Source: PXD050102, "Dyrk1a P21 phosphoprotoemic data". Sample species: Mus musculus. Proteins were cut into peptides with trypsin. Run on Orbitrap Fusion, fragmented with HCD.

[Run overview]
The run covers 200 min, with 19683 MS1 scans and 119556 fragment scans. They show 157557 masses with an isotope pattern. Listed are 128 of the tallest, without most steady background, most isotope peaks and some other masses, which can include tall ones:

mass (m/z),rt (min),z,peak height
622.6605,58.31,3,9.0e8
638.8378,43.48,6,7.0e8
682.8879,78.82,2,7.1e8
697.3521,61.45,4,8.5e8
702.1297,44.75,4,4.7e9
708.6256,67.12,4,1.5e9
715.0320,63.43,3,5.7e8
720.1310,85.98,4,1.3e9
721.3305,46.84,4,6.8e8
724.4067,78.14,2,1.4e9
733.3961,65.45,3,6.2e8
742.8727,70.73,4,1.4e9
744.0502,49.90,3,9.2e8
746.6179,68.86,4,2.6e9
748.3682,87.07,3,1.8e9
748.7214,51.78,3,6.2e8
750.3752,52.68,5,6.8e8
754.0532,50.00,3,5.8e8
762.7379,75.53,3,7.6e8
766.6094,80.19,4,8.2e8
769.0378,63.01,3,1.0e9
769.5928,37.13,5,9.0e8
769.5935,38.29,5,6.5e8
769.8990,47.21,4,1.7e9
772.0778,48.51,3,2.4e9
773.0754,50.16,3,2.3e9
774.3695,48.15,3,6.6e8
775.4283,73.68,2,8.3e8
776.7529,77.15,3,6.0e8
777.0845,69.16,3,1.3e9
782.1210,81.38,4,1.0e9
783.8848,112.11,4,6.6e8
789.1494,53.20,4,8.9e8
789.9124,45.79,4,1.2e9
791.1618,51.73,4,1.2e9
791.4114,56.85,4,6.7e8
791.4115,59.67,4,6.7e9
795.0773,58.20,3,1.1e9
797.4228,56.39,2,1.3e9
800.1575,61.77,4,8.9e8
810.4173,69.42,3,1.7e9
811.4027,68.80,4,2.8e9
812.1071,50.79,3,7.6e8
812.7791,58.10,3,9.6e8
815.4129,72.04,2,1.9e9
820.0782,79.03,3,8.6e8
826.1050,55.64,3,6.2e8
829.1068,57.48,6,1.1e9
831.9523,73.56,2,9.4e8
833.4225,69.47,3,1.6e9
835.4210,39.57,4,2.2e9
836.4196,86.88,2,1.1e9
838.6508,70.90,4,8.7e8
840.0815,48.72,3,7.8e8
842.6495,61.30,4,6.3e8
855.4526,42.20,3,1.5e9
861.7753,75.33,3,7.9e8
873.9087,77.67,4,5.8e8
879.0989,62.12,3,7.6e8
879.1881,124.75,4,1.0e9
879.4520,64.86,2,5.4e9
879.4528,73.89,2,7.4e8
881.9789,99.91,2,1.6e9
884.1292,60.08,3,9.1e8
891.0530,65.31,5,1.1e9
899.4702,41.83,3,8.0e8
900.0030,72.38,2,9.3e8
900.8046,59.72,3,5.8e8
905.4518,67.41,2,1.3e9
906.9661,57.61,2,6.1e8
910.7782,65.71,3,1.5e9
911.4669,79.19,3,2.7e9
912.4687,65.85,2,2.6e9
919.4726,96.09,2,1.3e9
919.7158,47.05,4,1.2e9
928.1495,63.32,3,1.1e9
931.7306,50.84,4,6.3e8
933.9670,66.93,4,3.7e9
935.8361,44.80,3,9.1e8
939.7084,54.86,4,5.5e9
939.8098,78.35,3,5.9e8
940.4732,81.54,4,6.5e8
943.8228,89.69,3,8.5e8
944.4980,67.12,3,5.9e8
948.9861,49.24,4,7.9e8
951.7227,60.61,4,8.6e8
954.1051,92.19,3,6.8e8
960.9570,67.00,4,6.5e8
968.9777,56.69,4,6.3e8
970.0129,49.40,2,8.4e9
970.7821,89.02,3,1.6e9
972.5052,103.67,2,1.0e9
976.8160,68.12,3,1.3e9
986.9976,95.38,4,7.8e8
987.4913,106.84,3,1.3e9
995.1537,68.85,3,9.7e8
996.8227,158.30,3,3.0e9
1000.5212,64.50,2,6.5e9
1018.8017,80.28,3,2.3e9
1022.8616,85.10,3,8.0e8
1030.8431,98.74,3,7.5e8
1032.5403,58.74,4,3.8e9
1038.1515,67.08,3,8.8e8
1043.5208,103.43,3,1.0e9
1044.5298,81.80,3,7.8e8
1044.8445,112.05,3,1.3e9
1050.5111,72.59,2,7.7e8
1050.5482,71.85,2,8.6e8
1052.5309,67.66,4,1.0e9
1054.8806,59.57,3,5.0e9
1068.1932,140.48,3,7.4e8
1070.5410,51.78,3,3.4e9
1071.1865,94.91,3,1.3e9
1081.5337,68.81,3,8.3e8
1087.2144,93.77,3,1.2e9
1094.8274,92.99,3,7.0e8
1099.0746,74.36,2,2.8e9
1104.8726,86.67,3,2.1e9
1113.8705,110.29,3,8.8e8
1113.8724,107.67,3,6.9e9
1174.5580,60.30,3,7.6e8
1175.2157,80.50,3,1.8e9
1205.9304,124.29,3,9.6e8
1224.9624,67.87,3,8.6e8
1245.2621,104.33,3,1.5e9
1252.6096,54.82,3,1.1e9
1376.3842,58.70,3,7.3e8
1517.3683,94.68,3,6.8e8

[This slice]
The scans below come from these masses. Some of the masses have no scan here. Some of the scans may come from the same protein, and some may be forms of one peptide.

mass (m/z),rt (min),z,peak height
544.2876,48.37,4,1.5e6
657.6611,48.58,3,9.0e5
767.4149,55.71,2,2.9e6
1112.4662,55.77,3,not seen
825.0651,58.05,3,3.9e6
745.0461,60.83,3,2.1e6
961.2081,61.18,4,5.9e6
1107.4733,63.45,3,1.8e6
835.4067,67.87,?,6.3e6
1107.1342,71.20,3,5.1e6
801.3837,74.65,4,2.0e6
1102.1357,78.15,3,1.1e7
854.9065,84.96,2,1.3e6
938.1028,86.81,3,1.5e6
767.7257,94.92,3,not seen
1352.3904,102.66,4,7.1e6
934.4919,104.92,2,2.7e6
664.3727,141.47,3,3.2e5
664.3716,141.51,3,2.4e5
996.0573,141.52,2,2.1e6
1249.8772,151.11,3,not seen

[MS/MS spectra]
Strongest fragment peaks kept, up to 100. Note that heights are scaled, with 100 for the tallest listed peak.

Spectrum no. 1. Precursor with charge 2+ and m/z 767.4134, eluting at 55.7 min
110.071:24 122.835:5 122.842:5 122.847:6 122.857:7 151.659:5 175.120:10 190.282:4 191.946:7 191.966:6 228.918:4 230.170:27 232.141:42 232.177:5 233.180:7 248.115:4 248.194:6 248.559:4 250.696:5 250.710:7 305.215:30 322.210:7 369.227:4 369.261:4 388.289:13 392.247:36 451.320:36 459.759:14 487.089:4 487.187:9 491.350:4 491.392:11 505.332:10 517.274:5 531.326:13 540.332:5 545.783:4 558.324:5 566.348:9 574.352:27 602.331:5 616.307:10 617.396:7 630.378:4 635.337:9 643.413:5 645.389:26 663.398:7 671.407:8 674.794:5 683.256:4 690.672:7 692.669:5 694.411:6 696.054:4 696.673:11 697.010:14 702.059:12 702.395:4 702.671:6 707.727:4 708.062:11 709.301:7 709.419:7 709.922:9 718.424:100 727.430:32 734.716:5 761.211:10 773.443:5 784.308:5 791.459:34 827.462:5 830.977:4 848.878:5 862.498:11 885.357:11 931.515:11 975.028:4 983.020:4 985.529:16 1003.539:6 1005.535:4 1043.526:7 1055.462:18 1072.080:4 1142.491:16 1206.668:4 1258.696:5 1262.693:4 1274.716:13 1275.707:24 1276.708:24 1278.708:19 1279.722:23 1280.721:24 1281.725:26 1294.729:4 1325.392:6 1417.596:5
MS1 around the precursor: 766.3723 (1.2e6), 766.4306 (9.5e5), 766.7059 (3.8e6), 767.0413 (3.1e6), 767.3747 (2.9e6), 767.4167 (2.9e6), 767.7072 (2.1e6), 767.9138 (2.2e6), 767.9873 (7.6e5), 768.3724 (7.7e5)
Assignments: 451.320 -> y1 +K[TMTpro], 566.348 -> y2 +D, 694.411 -> y3 +Q, 791.459 -> y4 +P, 862.498 -> y5 +A, 392.247 -> b1 +[TMTpro]-S, 505.332 -> b2 +L, 773.443 -> y4-H2O, 931.515 -> y6-H3PO4, 574.352 -> b3-H3PO4, 645.389 -> b4-H3PO4, 985.529 -> b7-H3PO4, 718.424 -> parent-H3PO4++, 305.215 -> whole tag
Best hit: [TMTpro]-SLS[Phospho]APQDK[TMTpro]
Conf.: 99%
Also possible: none in contention
Protein: Receptor-interacting serine/threonine-protein kinase 2 (Ripk2, P58801)

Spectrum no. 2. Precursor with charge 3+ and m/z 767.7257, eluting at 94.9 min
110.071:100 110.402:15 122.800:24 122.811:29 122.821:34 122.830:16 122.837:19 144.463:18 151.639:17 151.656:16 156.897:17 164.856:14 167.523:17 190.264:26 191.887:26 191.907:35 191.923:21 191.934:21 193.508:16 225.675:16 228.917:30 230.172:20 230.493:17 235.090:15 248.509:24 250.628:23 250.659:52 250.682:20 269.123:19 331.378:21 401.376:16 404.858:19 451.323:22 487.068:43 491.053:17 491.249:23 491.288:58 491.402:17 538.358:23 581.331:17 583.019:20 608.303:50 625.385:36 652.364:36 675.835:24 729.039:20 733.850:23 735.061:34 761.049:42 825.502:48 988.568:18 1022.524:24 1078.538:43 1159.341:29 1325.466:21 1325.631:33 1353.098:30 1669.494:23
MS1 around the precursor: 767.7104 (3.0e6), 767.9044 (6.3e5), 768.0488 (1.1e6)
Assignments: 451.323 -> y1 +K[TMTpro], 538.358 -> y2 +S, 625.385 -> y3 +S, 825.502 -> y5 +SL, 988.568 -> y6 +Y, 581.331 -> b2 +[TMTpro]-EF, 652.364 -> b3 +A, 1078.538 -> b7-H3PO4, 608.303 -> b8-H3PO4++, 735.061 -> parent-H3PO4+++, 110.071 -> immonium H
Best hit: [TMTpro]-EFALS[Phospho]N[Deamidated]EHYSLSSK[TMTpro]
Conf.: 75%
Also possible: [TMTpro]-EFALS[Phospho]NEHYSLSSK[TMTpro] via the M+1 peak (10%)
The extra dalton could be deamidation or an isotope peak.
Protein: Leucine zipper protein 1 (Luzp1, Q8R4U7)

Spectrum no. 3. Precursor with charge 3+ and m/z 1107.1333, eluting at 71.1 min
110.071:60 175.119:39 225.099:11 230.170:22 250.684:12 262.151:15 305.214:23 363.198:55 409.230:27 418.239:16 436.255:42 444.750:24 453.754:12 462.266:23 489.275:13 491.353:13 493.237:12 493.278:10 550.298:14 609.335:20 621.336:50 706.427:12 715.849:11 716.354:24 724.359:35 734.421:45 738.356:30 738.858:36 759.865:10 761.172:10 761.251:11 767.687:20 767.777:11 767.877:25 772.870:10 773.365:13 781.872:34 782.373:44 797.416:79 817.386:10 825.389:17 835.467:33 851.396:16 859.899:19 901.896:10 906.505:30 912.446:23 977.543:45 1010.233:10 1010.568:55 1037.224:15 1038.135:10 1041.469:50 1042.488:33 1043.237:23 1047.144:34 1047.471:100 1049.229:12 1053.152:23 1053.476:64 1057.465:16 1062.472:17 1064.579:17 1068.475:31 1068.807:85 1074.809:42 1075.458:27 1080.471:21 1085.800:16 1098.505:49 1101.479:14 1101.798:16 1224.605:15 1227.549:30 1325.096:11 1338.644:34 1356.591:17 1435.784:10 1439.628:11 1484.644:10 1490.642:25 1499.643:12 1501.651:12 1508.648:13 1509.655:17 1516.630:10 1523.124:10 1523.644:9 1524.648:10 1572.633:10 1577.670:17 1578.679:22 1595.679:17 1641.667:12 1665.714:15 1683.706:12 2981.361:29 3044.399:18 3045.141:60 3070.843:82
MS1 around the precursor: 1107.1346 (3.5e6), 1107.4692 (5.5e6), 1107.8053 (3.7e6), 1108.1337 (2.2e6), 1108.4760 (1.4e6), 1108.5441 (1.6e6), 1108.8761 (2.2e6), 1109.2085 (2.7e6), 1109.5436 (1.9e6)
Assignments: 175.119 -> y1 +R, 262.151 -> y2 +S, 363.198 -> y3 +T, 462.266 -> y4 +V, 609.335 -> y5 +F, 797.416 -> y7 +ST, 912.446 -> y8 +D, 1098.505 -> y10 +GE, 1227.549 -> y11 +E, 1356.591 -> y12 +E, 436.255 -> b1 +[TMTpro]-M, 493.278 -> b2 +G, 550.298 -> b3 +G, 621.336 -> b4 +A, 734.421 -> b5 +I, 835.467 -> b6 +T, 906.505 -> b7 +A, 977.543 -> b8 +A, 1064.579 -> b9 +S, 1224.605 -> b10 +C[Carbamidomethyl], 1338.644 -> b11 +N, 738.356 -> b12++ +H, 781.872 -> b13++ +S, 825.389 -> b14++ +S, 1439.628 -> y13-CH4SO, 772.870 -> b13-H2O++, 773.365 -> b13-NH3++, 859.899 -> b15-H3PO4++, 706.427 -> a5, 1085.800 -> parent-CH4SO+++, 110.071 -> immonium H, 305.214 -> whole tag, 738.858 -> b12++ isotope, 782.373 -> b13++ isotope
Best hit: [TMTpro]-MGGAITAASC[Carbamidomethyl]NHSSS[Phospho]M[Oxidation]EEGEDSTFVTSR
Conf.: 90%
Also possible: [TMTpro]-MGGAITAASC[Carbamidomethyl]NHSS[Phospho]SM[Oxidation]EEGEDSTFVTSR (5%)
Positional isomers that this scan does not fully resolve.
Protein: Leucine zipper protein 1 (Luzp1, Q8R4U7)

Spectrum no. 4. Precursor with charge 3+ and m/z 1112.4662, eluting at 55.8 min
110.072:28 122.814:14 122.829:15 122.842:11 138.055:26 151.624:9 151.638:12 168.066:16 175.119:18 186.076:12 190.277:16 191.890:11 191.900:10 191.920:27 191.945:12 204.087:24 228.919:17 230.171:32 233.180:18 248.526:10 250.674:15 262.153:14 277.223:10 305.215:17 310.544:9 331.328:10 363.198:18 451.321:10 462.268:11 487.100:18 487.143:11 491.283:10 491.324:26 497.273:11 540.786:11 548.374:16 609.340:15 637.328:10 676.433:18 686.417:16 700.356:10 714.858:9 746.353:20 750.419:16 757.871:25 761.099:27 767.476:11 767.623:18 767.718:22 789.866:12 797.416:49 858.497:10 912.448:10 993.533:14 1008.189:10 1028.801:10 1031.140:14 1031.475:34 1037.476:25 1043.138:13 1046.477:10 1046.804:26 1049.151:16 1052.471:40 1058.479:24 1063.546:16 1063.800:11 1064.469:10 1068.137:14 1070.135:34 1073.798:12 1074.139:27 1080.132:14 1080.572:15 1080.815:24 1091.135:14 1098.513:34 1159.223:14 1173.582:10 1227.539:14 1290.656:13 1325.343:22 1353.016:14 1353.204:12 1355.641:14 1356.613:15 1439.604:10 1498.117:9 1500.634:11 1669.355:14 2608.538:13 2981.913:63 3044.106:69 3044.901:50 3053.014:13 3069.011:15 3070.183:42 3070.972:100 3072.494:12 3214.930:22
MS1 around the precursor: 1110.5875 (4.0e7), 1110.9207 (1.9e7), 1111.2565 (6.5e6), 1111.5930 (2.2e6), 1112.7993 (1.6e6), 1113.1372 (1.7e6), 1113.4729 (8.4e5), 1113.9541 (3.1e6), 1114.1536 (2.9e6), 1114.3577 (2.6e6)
Assignments: 175.119 -> y1 +R, 262.153 -> y2 +S, 363.198 -> y3 +T, 462.268 -> y4 +V, 609.340 -> y5 +F, 797.416 -> y7 +ST, 912.448 -> y8 +D, 1098.513 -> y10 +GE, 1227.539 -> y11 +E, 1356.613 -> y12 +E, 637.328 -> b4, 750.419 -> b5 +I, 993.533 -> b8 +TAA, 1080.572 -> b9 +S, 746.353 -> b12++ +C[Carbamidomethyl]NH, 789.866 -> b13++ +S, 686.417 -> b5-CH4SO, 858.497 -> b7-CH4SO, 1091.135 -> parent-CH4SO+++, 110.072 -> immonium H, 305.215 -> whole tag
Best hit: [TMTpro]-M[Oxidation]GGAITAASC[Carbamidomethyl]NHSS[Phospho]SM[Oxidation]EEGEDSTFVTSR
Conf.: 50%
Also possible: [TMTpro]-M[Oxidation]GGAITAASC[Carbamidomethyl]NHSSS[Phospho]M[Oxidation]EEGEDSTFVTSR (40%); [TMTpro]-M[Oxidation]GGAITAASC[Carbamidomethyl]NHS[Phospho]SSM[Oxidation]EEGEDSTFVTSR (5%)
Positional isomers that this scan does not fully resolve.
Protein: Leucine zipper protein 1 (Luzp1, Q8R4U7)

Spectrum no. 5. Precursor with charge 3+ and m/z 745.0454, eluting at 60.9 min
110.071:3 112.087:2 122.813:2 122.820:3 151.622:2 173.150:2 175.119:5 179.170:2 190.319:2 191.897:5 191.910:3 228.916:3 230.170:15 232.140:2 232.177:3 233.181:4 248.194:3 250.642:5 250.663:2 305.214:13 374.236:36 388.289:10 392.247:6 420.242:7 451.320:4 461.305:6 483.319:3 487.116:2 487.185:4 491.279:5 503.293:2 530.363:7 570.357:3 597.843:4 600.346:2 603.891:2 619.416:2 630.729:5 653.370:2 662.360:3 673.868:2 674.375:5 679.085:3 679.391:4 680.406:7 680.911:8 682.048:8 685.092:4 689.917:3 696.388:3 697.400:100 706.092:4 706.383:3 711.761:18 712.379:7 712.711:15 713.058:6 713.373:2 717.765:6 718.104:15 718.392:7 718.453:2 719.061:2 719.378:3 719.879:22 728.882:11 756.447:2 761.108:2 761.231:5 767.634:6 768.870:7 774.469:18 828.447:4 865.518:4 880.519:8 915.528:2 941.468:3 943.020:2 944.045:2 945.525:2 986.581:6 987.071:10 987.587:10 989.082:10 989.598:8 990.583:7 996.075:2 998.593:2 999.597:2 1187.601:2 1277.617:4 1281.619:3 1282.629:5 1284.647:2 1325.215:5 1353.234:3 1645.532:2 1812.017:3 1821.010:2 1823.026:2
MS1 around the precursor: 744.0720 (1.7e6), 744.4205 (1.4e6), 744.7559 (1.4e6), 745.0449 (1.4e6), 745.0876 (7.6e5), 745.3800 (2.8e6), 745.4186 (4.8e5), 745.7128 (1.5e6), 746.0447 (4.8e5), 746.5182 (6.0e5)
Assignments: 175.119 -> y1 +R, 232.140 -> y2 +G, 503.293 -> y5 +TGI, 600.346 -> y6 +P, 697.400 -> y7 +P, 941.468 -> y9 +ED, 420.242 -> b1 +[TMTpro]-D, 483.319 -> b3++ +LK[TMTpro], 768.870 -> b7++, 679.391 -> y7-H2O, 597.843 -> b5-H3PO4++, 662.360 -> b6-H3PO4++, 719.879 -> b7-H3PO4++, 392.247 -> a1, 712.379 -> parent-H3PO4+++, 112.087 -> immonium R-NH3, 305.214 -> whole tag, 712.711 -> parent-H3PO4+++ isotope
Best hit: [TMTpro]-DLK[TMTpro]C[Carbamidomethyl]S[Phospho]EDPPTGIGR
Conf.: 99%
Also possible: none in contention
Protein: Leucine zipper protein 1 (Luzp1, Q8R4U7)

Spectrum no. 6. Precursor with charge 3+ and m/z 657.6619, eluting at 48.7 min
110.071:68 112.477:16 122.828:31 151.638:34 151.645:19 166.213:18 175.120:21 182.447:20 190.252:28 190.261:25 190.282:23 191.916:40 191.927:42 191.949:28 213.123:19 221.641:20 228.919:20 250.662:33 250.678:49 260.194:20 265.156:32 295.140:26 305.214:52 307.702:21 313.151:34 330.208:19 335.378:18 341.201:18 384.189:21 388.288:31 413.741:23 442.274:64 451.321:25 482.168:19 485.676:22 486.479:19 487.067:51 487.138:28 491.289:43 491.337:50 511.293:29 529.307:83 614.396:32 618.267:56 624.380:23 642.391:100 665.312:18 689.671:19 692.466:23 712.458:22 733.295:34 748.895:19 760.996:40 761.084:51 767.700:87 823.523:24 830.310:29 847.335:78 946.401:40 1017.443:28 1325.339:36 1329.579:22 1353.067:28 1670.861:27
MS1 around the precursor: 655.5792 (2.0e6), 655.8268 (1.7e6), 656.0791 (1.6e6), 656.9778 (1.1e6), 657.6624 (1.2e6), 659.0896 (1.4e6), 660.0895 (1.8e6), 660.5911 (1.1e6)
Assignments: 175.120 -> y1 +R, 618.267 -> y4 +SY[Phospho]L, 733.295 -> y5 +D, 847.335 -> y6 +N, 946.401 -> y7 +V, 1017.443 -> y8 +A, 1329.579 -> y11 +PSQ, 442.274 -> b1 +[TMTpro]-H, 221.641 -> b1++, 529.307 -> b2 +S, 265.156 -> b2++, 642.391 -> b3 +L, 413.741 -> b5++ +PS, 830.310 -> y6-NH3, 511.293 -> b2-H2O, 624.380 -> b3-H2O, 614.396 -> a3, 295.140 -> int PSQ-H2O, 313.151 -> int PSQ, 384.189 -> int PSQA, 110.071 -> immonium H, 305.214 -> whole tag
Best hit: [TMTpro]-HSLPSQAVNDSY[Phospho]LR
Conf.: 99%
Also possible: none in contention
Protein: Glutamate receptor ionotropic, NMDA 2A (Grin2a, P35436)

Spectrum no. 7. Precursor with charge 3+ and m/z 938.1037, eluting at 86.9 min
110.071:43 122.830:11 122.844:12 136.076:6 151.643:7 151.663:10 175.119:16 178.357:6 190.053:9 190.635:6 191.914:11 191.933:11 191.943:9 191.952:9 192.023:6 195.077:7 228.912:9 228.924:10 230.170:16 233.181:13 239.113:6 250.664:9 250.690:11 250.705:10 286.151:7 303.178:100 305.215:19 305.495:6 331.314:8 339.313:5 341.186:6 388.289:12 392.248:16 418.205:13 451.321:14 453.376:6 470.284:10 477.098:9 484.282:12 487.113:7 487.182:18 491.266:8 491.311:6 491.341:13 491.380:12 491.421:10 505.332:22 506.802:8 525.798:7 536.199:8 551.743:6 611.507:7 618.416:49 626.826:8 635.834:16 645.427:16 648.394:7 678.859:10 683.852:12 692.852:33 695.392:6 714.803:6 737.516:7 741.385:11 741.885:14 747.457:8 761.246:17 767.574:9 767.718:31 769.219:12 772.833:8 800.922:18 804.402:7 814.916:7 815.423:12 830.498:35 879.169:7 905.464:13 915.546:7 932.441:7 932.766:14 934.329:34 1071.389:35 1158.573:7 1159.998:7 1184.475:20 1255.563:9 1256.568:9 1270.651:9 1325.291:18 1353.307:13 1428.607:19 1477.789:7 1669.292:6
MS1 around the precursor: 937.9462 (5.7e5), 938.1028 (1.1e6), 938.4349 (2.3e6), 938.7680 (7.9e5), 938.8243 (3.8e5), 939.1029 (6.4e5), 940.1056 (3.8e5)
Assignments: 175.119 -> y1 +R, 303.178 -> y2 +Q, 418.205 -> y3 +D, 934.329 -> y7, 1071.389 -> y8 +H, 536.199 -> y8++, 1184.475 -> y9 +L, 1428.607 -> y11 +PF, 714.803 -> y11++, 392.248 -> b1 +[TMTpro]-S, 505.332 -> b2 +L, 618.416 -> b3 +L, 830.498 -> b5 +PD, 484.282 -> b6++ +H, 1270.651 -> b9 +TSD, 635.834 -> b9++, 692.852 -> b10++ +N, 741.385 -> b11++ +P, 814.916 -> b12++ +F, 1255.563 -> b19++, 286.151 -> y2-NH3, 525.798 -> b7-H2O++, 626.826 -> b9-H2O++, 683.852 -> b10-H2O++, 239.113 -> int HT, 110.071 -> immonium H, 136.076 -> immonium Y, 305.215 -> whole tag, 741.885 -> b11++ isotope, 815.423 -> b12++ isotope
Best hit: [TMTpro]-SLLPDHTSDNPFLHTY[Phospho]GDDQR
Conf.: 99%
Also possible: none in contention
Protein: Glutamate receptor ionotropic, NMDA 2A (Grin2a, P35436)

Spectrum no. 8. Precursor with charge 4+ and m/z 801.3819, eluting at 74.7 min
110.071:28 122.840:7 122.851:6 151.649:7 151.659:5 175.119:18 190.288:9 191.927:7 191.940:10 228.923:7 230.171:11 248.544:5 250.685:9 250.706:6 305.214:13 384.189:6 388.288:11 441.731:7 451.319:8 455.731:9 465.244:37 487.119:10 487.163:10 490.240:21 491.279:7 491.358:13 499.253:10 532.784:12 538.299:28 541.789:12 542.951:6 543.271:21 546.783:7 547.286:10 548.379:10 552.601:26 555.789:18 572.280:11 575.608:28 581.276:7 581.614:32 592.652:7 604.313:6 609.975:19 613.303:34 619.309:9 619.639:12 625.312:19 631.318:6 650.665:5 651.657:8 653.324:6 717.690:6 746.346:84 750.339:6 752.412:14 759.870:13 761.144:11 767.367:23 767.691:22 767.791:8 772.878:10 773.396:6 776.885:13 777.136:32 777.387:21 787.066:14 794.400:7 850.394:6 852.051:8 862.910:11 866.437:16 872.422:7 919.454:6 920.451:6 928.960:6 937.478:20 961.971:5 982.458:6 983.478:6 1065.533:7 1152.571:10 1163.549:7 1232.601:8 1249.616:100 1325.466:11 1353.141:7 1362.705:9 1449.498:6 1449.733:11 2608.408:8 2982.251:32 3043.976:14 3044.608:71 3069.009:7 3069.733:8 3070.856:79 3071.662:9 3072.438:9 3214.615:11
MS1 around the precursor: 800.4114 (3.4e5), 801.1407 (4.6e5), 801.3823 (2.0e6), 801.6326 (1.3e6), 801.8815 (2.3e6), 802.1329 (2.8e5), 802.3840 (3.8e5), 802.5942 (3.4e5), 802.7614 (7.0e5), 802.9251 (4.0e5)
Assignments: 175.119 -> y1 +R, 538.299 -> y4 +SYL, 653.324 -> y5 +D, 767.367 -> y6 +N, 384.189 -> y6++, 866.437 -> y7 +V, 937.478 -> y8 +A, 1065.533 -> y9 +Q, 1152.571 -> y10 +S, 1249.616 -> y11 +P, 625.312 -> y11++, 1362.705 -> y12 +L, 1449.733 -> y13 +S, 787.066 -> y17+++, 619.309 -> y18++++ +D, 465.244 -> b1 +[TMTpro]-C[Carbamidomethyl], 750.339 -> y6-NH3, 919.454 -> y8-H2O, 920.451 -> y8-NH3, 1232.601 -> y11-NH3, 631.318 -> b3-H3PO4, 746.346 -> b4-H3PO4, 759.870 -> b7-H3PO4++, 776.885 -> parent-H3PO4++++, 773.396 -> int PY[Phospho]K[TMTpro], 110.071 -> immonium H, 305.214 -> whole tag, 777.136 -> parent-H3PO4++++ isotope, 777.387 -> parent-H3PO4++++ 2nd isotope
Best hit: [TMTpro]-C[Carbamidomethyl]PS[Phospho]DPY[Phospho]K[TMTpro]HSLPSQAVNDSYLR
Conf.: 99%
Also possible: none in contention
Protein: Glutamate receptor ionotropic, NMDA 2A (Grin2a, P35436)

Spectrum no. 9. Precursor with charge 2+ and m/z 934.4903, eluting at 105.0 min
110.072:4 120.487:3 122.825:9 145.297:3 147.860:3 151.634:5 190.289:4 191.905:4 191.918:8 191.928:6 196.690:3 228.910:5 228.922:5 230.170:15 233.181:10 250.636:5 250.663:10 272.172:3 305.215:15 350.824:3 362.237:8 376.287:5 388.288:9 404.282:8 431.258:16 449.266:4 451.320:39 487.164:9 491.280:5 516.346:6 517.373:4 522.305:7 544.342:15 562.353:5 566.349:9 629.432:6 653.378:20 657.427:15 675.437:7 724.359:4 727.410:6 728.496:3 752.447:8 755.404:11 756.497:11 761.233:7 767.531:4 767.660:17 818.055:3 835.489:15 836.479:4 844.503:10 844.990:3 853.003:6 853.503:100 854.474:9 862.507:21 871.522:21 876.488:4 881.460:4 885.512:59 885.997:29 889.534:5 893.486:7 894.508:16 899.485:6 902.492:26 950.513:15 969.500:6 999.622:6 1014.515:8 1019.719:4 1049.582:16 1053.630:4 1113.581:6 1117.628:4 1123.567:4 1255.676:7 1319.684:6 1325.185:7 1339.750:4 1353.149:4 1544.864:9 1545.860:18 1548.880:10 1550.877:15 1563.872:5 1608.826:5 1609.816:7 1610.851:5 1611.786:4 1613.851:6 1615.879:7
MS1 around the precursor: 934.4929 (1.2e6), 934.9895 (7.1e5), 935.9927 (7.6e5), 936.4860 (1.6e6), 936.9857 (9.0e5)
Assignments: 451.320 -> y1 +K[TMTpro], 566.349 -> y2 +D, 653.378 -> y3 +S, 752.447 -> y4 +V, 899.485 -> y5 +M[Oxidation], 1014.515 -> y6 +D, 1113.581 -> y7 +V, 1339.750 -> y9 +LI, 362.237 -> b1 +[TMTpro]-G, 755.404 -> b4 +S[Phospho]LI, 854.474 -> b5 +V, 969.500 -> b6 +D, 835.489 -> y5-CH4SO, 950.513 -> y6-CH4SO, 1049.582 -> y7-CH4SO, 431.258 -> b2-H3PO4, 544.342 -> b3-H3PO4, 657.427 -> b4-H3PO4, 756.497 -> b5-H3PO4, 871.522 -> b6-H3PO4, 1117.628 -> b8-H3PO4, 1319.684 -> b10-H3PO4, 727.410 -> a4, 885.512 -> parent-H3PO4++, 902.492 -> parent-CH4SO++, 305.215 -> whole tag
Best hit: [TMTpro]-GS[Phospho]LIVDM[Oxidation]VSDK[TMTpro]
Conf.: 99%
Also possible: none in contention
Protein: Glutamate receptor ionotropic, NMDA 2A (Grin2a, P35436)

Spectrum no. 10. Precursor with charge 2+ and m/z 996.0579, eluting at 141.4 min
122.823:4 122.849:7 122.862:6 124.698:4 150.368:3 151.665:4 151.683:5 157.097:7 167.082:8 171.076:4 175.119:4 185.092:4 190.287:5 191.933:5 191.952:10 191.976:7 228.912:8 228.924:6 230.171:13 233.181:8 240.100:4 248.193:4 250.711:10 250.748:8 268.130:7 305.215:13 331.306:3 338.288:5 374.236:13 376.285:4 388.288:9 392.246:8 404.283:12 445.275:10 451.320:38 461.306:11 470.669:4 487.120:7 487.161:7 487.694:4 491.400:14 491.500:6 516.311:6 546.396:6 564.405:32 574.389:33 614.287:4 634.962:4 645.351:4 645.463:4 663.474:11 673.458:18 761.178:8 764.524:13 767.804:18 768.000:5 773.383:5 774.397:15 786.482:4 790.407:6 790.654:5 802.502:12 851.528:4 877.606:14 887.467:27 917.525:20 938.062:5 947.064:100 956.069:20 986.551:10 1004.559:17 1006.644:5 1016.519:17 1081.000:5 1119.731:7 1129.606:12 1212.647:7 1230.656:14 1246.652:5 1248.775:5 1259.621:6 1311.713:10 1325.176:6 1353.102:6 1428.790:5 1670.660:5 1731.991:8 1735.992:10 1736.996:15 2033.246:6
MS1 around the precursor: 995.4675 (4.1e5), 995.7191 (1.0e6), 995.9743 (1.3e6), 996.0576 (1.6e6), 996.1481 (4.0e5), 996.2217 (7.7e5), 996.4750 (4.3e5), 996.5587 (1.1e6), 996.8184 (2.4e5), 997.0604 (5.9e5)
Assignments: 451.320 -> y1 +K[TMTpro], 564.405 -> y2 +L, 663.474 -> y3 +V, 764.524 -> y4 +T, 877.606 -> y5 +L, 1006.644 -> y6 +E, 1119.731 -> y7 +L, 1248.775 -> y8 +E, 614.287 -> b3 +[TMTpro]-S[Phospho]AA, 546.396 -> y2-H2O, 645.463 -> y3-H2O, 445.275 -> b2-H3PO4, 516.311 -> b3-H3PO4, 645.351 -> b4-H3PO4, 774.397 -> b5-H3PO4, 1016.519 -> b7-H3PO4, 1129.606 -> b8-H3PO4, 1230.656 -> b9-H3PO4, 947.064 -> parent-H3PO4++, 305.215 -> whole tag
Best hit: [TMTpro]-S[Phospho]AAEELELTVLK[TMTpro]
Conf.: 99%
Also possible: none in contention
Protein: Alpha-catulin (Ctnnal1, O88327)

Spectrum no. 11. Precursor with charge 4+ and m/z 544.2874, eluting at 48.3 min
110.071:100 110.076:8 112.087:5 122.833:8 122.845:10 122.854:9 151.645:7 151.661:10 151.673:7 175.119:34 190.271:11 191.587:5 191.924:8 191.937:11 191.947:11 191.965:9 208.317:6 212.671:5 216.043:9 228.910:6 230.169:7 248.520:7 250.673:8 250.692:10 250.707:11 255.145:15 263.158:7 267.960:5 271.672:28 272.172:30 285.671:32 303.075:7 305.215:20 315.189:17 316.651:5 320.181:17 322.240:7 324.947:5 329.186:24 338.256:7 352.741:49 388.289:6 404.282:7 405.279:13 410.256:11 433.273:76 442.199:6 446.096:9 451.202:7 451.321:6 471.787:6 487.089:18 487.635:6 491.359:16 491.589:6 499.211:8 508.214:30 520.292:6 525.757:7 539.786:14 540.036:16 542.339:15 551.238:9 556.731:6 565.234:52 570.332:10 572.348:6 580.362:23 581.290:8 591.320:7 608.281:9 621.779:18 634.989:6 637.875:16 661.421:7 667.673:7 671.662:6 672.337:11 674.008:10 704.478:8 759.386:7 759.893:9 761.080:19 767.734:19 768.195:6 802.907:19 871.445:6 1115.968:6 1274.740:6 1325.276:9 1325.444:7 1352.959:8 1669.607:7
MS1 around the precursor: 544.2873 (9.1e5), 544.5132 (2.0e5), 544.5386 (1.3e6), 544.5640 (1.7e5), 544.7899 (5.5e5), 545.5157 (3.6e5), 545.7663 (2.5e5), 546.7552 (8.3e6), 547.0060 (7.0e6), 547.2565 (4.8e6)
Assignments: 175.119 -> y1 +R, 272.172 -> y2 +P, 704.478 -> y3 +K[TMTpro], 352.741 -> y3++, 410.256 -> y4++ +D, 580.362 -> y7++ +NIL, 1274.740 -> y8 +D, 637.875 -> y8++, 759.386 -> y9++ +Y[Phospho], 802.907 -> y10++ +S, 871.445 -> y11++ +H, 581.290 -> y11+++, 433.273 -> b1 +[TMTpro]-Q, 570.332 -> b2 +H, 285.671 -> b2++, 329.186 -> b3++ +S, 508.214 -> b5++ +Y[Phospho]D, 565.234 -> b6++ +N, 621.779 -> b7++ +I, 634.989 -> b10+++ +LDK[TMTpro], 255.145 -> y2-NH3, 320.181 -> b3-H2O++, 499.211 -> b5-H2O++, 556.731 -> b6-NH3++, 405.279 -> a1, 542.339 -> a2, 539.786 -> parent-H2O++++, 540.036 -> parent-NH3++++, 446.096 -> int SY[Phospho]D, 661.421 -> int LDK[TMTpro], 110.071 -> immonium H, 112.087 -> immonium R-NH3, 216.043 -> immonium Y(ph), 305.215 -> whole tag, 759.893 -> y9++ isotope
Best hit: [TMTpro]-QHSY[Phospho]DNILDK[TMTpro]PR
Conf.: 95%
Also possible: none in contention
Protein: Glutamate receptor ionotropic, NMDA 2A (Grin2a, P35436)

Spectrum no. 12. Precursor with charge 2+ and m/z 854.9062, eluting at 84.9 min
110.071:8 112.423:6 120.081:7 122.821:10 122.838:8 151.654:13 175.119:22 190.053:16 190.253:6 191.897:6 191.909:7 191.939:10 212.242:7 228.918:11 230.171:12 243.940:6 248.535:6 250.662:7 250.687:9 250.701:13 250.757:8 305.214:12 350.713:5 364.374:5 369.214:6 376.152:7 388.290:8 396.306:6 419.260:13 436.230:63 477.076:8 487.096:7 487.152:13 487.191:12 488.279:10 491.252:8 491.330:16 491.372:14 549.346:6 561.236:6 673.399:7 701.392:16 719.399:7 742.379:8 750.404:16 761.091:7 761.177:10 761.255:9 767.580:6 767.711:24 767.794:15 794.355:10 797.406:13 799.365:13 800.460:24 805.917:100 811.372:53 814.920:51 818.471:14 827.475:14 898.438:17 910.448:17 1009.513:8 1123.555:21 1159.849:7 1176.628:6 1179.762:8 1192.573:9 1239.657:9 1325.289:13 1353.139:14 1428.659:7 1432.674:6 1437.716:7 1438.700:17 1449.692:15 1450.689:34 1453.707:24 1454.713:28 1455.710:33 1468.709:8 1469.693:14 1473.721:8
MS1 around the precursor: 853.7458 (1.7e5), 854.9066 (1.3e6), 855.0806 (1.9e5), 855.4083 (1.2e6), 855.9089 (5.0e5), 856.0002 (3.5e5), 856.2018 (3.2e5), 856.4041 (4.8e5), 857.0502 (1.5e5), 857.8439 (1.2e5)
Assignments: 175.119 -> y1 +R, 436.230 -> y3 +FN, 811.372 -> y6 +PYD, 910.448 -> y7 +V, 1009.513 -> y8 +V, 1123.555 -> y9 +N, 419.260 -> b1 +[TMTpro]-N, 799.365 -> b4 +S[Phospho]NV, 898.438 -> b5 +V, 794.355 -> y6-NH3, 1192.573 -> y10-H3PO4, 488.279 -> b2-H3PO4, 701.392 -> b4-H3PO4, 800.460 -> b5-H3PO4, 805.917 -> parent-H3PO4++, 376.152 -> int PYD, 120.081 -> immonium F, 305.214 -> whole tag
Best hit: [TMTpro]-NS[Phospho]NVVPYDFNR
Conf.: 99%
Also possible: none in contention
Protein: Receptor-type tyrosine-protein phosphatase C (Ptprc, P06800)

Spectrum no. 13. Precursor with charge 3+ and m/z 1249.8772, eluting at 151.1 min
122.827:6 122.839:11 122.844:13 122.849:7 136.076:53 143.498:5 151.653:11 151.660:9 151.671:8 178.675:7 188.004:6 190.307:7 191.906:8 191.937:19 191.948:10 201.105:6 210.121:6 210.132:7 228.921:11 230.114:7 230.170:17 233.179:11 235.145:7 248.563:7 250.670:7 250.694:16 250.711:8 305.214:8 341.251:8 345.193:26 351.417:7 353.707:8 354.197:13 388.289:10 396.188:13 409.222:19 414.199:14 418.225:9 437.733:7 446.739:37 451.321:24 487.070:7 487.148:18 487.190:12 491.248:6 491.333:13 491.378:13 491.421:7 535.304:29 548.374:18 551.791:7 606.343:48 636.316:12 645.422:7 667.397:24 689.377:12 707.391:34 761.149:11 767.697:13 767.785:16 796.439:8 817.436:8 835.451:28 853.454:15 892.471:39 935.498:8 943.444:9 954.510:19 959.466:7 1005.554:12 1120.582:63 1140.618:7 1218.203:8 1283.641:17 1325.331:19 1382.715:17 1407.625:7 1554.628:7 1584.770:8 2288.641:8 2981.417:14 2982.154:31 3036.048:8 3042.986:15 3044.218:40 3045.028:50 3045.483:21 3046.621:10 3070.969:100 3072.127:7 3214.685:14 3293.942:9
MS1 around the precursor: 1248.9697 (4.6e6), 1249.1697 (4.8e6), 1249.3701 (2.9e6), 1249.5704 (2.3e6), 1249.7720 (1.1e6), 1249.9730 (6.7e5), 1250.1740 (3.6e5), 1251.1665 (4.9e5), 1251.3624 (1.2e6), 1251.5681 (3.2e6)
Assignments: 707.391 -> b3 +[TMTpro]-DRM, 354.197 -> b3++, 892.471 -> b6 +GGA, 446.739 -> b6++, 1005.554 -> b7 +I, 414.199 -> y6-H2O++, 689.377 -> b3-H2O, 345.193 -> b3-H2O++, 437.733 -> b6-H2O++, 305.214 -> whole tag
Best hit: [TMTpro]-DRMGGAITAASC[Carbamidomethyl]NHSSSM[Oxidation]EEGEDSTFVTS[Phospho]RR via the M+1 peak
Conf.: 20%
Also possible: [TMTpro]-DRMGGAITAASC[Carbamidomethyl]NHSSSM[Oxidation]EEGEDSTFVT[Phospho]SRR via the M+1 peak (5%); [TMTpro]-DRMGGAITAASC[Carbamidomethyl]NHSSSM[Oxidation]EEGEDS[Phospho]TFVTSRR via the M+1 peak (5%)
Positional isomers that this scan does not fully resolve.
Protein: Leucine zipper protein 1 (Luzp1, Q8R4U7), if the peptide is right

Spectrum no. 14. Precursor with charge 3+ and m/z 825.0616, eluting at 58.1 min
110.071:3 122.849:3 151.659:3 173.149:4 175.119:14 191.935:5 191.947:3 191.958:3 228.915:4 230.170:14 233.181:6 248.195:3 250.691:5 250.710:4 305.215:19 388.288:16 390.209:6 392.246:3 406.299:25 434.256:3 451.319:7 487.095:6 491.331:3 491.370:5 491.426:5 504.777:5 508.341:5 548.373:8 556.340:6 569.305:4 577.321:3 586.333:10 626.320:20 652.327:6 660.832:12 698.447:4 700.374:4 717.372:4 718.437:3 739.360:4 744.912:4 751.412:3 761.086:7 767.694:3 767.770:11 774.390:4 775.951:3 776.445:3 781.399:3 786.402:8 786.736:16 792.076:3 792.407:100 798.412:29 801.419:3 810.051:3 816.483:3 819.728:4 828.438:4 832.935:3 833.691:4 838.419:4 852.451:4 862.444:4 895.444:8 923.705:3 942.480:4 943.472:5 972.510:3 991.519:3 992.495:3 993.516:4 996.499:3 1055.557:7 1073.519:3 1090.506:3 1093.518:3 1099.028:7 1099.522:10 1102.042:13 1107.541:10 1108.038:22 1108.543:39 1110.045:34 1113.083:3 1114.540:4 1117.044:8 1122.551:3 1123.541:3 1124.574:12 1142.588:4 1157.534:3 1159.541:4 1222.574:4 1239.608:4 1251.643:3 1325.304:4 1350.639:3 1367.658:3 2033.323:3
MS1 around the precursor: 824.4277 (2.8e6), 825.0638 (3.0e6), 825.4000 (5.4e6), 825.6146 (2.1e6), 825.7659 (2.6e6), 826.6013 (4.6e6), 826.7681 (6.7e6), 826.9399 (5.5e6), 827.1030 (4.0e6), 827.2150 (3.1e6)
Assignments: 175.119 -> y1 +R, 390.209 -> y3 +SQ, 586.333 -> y5 +PV, 700.374 -> y6 +N, 828.438 -> y7 +Q, 942.480 -> y8 +N, 1055.557 -> y9 +L, 1222.574 -> y10 +S[Phospho], 392.246 -> b1 +[TMTpro]-S, 652.327 -> b3 +ME, 739.360 -> b4 +S, 852.451 -> b5 +L, 504.777 -> b6++ +R, 1251.643 -> b8 +QD, 626.320 -> b8++, 569.305 -> y5-NH3, 1124.574 -> y10-H3PO4, 1239.608 -> y11-H3PO4, 1367.658 -> y12-H3PO4, 862.444 -> y15-H3PO4++, 992.495 -> y17-H3PO4++, 991.519 -> b6-NH3, 660.832 -> b9-H3PO4++, 717.372 -> b10-H3PO4++, 774.390 -> b11-H3PO4++, 838.419 -> b12-H3PO4++, 895.444 -> b13-H3PO4++, 993.516 -> b15-H3PO4++, 792.407 -> parent-H3PO4+++, 305.215 -> whole tag
Best hit: [TMTpro]-SMESLRQDS[Phospho]LNQNPVSQR
Conf.: 99%
Also possible: none in contention
Protein: Glutamate receptor ionotropic, NMDA 2A (Grin2a, P35436)

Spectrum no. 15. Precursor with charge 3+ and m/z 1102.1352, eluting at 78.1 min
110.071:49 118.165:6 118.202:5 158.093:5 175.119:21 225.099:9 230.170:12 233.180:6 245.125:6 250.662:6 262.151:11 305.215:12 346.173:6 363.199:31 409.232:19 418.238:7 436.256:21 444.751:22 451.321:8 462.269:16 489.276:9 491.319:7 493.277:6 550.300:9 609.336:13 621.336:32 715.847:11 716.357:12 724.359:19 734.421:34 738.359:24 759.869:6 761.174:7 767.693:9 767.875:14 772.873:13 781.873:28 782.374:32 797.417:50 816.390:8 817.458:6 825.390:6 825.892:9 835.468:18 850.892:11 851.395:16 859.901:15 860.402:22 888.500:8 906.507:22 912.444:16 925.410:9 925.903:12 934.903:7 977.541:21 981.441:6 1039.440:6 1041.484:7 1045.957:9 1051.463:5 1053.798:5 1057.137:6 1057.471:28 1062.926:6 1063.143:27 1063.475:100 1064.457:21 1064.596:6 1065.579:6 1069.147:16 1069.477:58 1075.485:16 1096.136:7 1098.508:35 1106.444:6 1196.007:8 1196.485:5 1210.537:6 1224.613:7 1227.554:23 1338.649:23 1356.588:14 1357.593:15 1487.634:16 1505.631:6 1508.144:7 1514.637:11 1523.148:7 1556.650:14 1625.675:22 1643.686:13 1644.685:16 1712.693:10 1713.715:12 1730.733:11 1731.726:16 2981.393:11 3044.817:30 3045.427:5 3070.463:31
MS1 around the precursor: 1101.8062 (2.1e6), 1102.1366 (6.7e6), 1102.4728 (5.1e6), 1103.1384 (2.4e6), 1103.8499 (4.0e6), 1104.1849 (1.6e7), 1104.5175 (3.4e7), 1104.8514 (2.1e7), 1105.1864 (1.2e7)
Assignments: 175.119 -> y1 +R, 262.151 -> y2 +S, 363.199 -> y3 +T, 462.269 -> y4 +V, 609.336 -> y5 +F, 797.417 -> y7 +ST, 912.444 -> y8 +D, 1041.484 -> y9 +E, 1098.508 -> y10 +G, 1227.554 -> y11 +E, 1356.588 -> y12 +E, 1487.634 -> y13 +M, 436.256 -> b1 +[TMTpro]-M, 493.277 -> b2 +G, 550.300 -> b3 +G, 621.336 -> b4 +A, 734.421 -> b5 +I, 835.468 -> b6 +T, 906.507 -> b7 +A, 977.541 -> b8 +A, 1224.613 -> b10 +SC[Carbamidomethyl], 1338.649 -> b11 +N, 738.359 -> b12++ +H, 781.873 -> b13++ +S, 825.390 -> b14++ +S, 1196.485 -> b20++, 158.093 -> y1-NH3, 245.125 -> y2-NH3, 346.173 -> y3-NH3, 1556.650 -> y14-H3PO4, 1643.686 -> y15-H3PO4, 1730.733 -> y16-H3PO4, 817.458 -> b6-H2O, 888.500 -> b7-H2O, 772.873 -> b13-H2O++, 816.390 -> b14-H2O++, 859.901 -> b15-H3PO4++, 1069.147 -> parent-H3PO4+++, 1096.136 -> parent-NH3+++, 225.099 -> int HS, 110.071 -> immonium H, 305.215 -> whole tag, 782.374 -> b13++ isotope, 825.892 -> b14++ isotope, 860.402 -> b15-H3PO4++ isotope, 1069.477 -> parent-H3PO4+++ isotope, 1357.593 -> y12 isotope, 1644.685 -> y15-H3PO4 isotope, 1731.726 -> y16-H3PO4 isotope
Best hit: [TMTpro]-MGGAITAASC[Carbamidomethyl]NHSSS[Phospho]MEEGEDSTFVTSR via the M+1 peak
Conf.: 95%
Also possible: none in contention
Protein: Leucine zipper protein 1 (Luzp1, Q8R4U7)

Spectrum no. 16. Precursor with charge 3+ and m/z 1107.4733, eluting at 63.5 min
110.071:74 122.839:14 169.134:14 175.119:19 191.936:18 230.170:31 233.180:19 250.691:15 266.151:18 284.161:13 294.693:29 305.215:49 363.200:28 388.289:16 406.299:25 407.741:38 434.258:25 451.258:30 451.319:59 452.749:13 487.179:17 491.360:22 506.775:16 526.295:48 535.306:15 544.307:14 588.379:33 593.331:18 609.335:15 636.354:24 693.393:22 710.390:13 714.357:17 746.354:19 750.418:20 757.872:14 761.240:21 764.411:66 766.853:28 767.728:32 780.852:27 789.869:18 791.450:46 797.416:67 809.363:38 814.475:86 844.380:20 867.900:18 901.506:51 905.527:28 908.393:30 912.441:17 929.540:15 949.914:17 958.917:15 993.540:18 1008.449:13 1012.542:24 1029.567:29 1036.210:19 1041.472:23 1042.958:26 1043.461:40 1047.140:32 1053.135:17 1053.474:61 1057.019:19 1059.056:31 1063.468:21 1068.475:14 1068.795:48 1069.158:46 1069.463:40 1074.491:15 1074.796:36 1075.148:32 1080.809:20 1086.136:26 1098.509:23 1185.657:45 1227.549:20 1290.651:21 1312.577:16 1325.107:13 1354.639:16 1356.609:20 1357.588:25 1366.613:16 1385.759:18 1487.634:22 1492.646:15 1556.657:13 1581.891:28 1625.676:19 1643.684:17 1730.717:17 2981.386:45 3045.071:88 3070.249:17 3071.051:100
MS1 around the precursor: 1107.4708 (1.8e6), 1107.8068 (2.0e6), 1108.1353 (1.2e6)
Assignments: 175.119 -> y1 +R, 363.200 -> y3 +TS, 609.335 -> y5 +FV, 710.390 -> y6 +T, 797.416 -> y7 +S, 912.441 -> y8 +D, 1041.472 -> y9 +E, 1098.509 -> y10 +G, 1227.549 -> y11 +E, 1356.609 -> y12 +E, 1487.634 -> y13 +M, 750.418 -> b5, 993.540 -> b8 +TAA, 1354.639 -> b11 +SC[Carbamidomethyl]N, 746.354 -> b12++ +H, 789.869 -> b13++ +S, 1556.657 -> y14-H3PO4, 1643.684 -> y15-H3PO4, 1730.717 -> y16-H3PO4, 929.540 -> b8-CH4SO, 1290.651 -> b11-CH4SO, 867.900 -> b15-H3PO4++, 1074.491 -> parent-H3PO4+++, 110.071 -> immonium H, 305.215 -> whole tag
Best hit: [TMTpro]-M[Oxidation]GGAITAASC[Carbamidomethyl]NHSSS[Phospho]MEEGEDSTFVTSR via the M+1 peak
Conf.: 95%
Also possible: none in contention
Protein: Leucine zipper protein 1 (Luzp1, Q8R4U7)

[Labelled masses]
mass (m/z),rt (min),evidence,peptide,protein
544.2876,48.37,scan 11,[TMTpro]-QHSY[Phospho]DNILDK[TMTpro]PR,Grin2a
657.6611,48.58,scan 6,[TMTpro]-HSLPSQAVNDSY[Phospho]LR,Grin2a
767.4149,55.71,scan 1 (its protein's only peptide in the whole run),[TMTpro]-SLS[Phospho]APQDK[TMTpro],Ripk2 (rests on one peptide)
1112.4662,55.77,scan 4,[TMTpro]-M[Oxidation]GGAITAASC[Carbamidomethyl]NHSS[Phospho]SM[Oxidation]EEGEDSTFVTSR (site uncertain),Luzp1
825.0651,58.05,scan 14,[TMTpro]-SMESLRQDS[Phospho]LNQNPVSQR,Grin2a
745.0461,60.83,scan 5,[TMTpro]-DLK[TMTpro]C[Carbamidomethyl]S[Phospho]EDPPTGIGR,Luzp1
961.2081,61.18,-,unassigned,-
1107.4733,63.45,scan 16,[TMTpro]-M[Oxidation]GGAITAASC[Carbamidomethyl]NHSSS[Phospho]MEEGEDSTFVTSR via the M+1 peak,Luzp1
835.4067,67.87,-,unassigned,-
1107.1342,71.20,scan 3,[TMTpro]-MGGAITAASC[Carbamidomethyl]NHSSS[Phospho]M[Oxidation]EEGEDSTFVTSR (site uncertain),Luzp1
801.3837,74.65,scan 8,[TMTpro]-C[Carbamidomethyl]PS[Phospho]DPY[Phospho]K[TMTpro]HSLPSQAVNDSYLR,Grin2a
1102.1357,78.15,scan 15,[TMTpro]-MGGAITAASC[Carbamidomethyl]NHSSS[Phospho]MEEGEDSTFVTSR via the M+1 peak,Luzp1
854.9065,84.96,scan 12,[TMTpro]-NS[Phospho]NVVPYDFNR,Ptprc
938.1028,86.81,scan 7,[TMTpro]-SLLPDHTSDNPFLHTY[Phospho]GDDQR,Grin2a
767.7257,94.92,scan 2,[TMTpro]-EFALS[Phospho]N[Deamidated]EHYSLSSK[TMTpro] (uncertain),Luzp1
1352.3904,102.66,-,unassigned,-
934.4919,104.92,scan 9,[TMTpro]-GS[Phospho]LIVDM[Oxidation]VSDK[TMTpro],Grin2a
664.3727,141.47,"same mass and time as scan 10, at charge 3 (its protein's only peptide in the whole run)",[TMTpro]-S[Phospho]AAEELELTVLK[TMTpro],Ctnnal1 (rests on one peptide)
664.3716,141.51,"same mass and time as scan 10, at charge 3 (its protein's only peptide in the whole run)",[TMTpro]-S[Phospho]AAEELELTVLK[TMTpro],Ctnnal1 (rests on one peptide)
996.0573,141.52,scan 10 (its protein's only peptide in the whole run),[TMTpro]-S[Phospho]AAEELELTVLK[TMTpro],Ctnnal1 (rests on one peptide)
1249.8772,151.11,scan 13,[TMTpro]-DRMGGAITAASC[Carbamidomethyl]NHSSSM[Oxidation]EEGEDSTFVTS[Phospho]RR via the M+1 peak (only a guess),"Luzp1, if the peptide is right"

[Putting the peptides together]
- Scans 2, 3, 4, 5, 15 and 16: 3 peptides of Leucine zipper protein 1 (Luzp1, Q8R4U7). These scans cover residues 407-420, 925-938 and 1002-1029 of its 1068 residues. Scan 13 may belong here too.
- Scans 6, 7, 8, 9, 11 and 14: 6 peptides of Glutamate receptor ionotropic, NMDA 2A (Grin2a, P35436). These scans cover residues 928-938, 1017-1034, 1289-1300, 1356-1376 and 1382-1402 of its 1464 residues.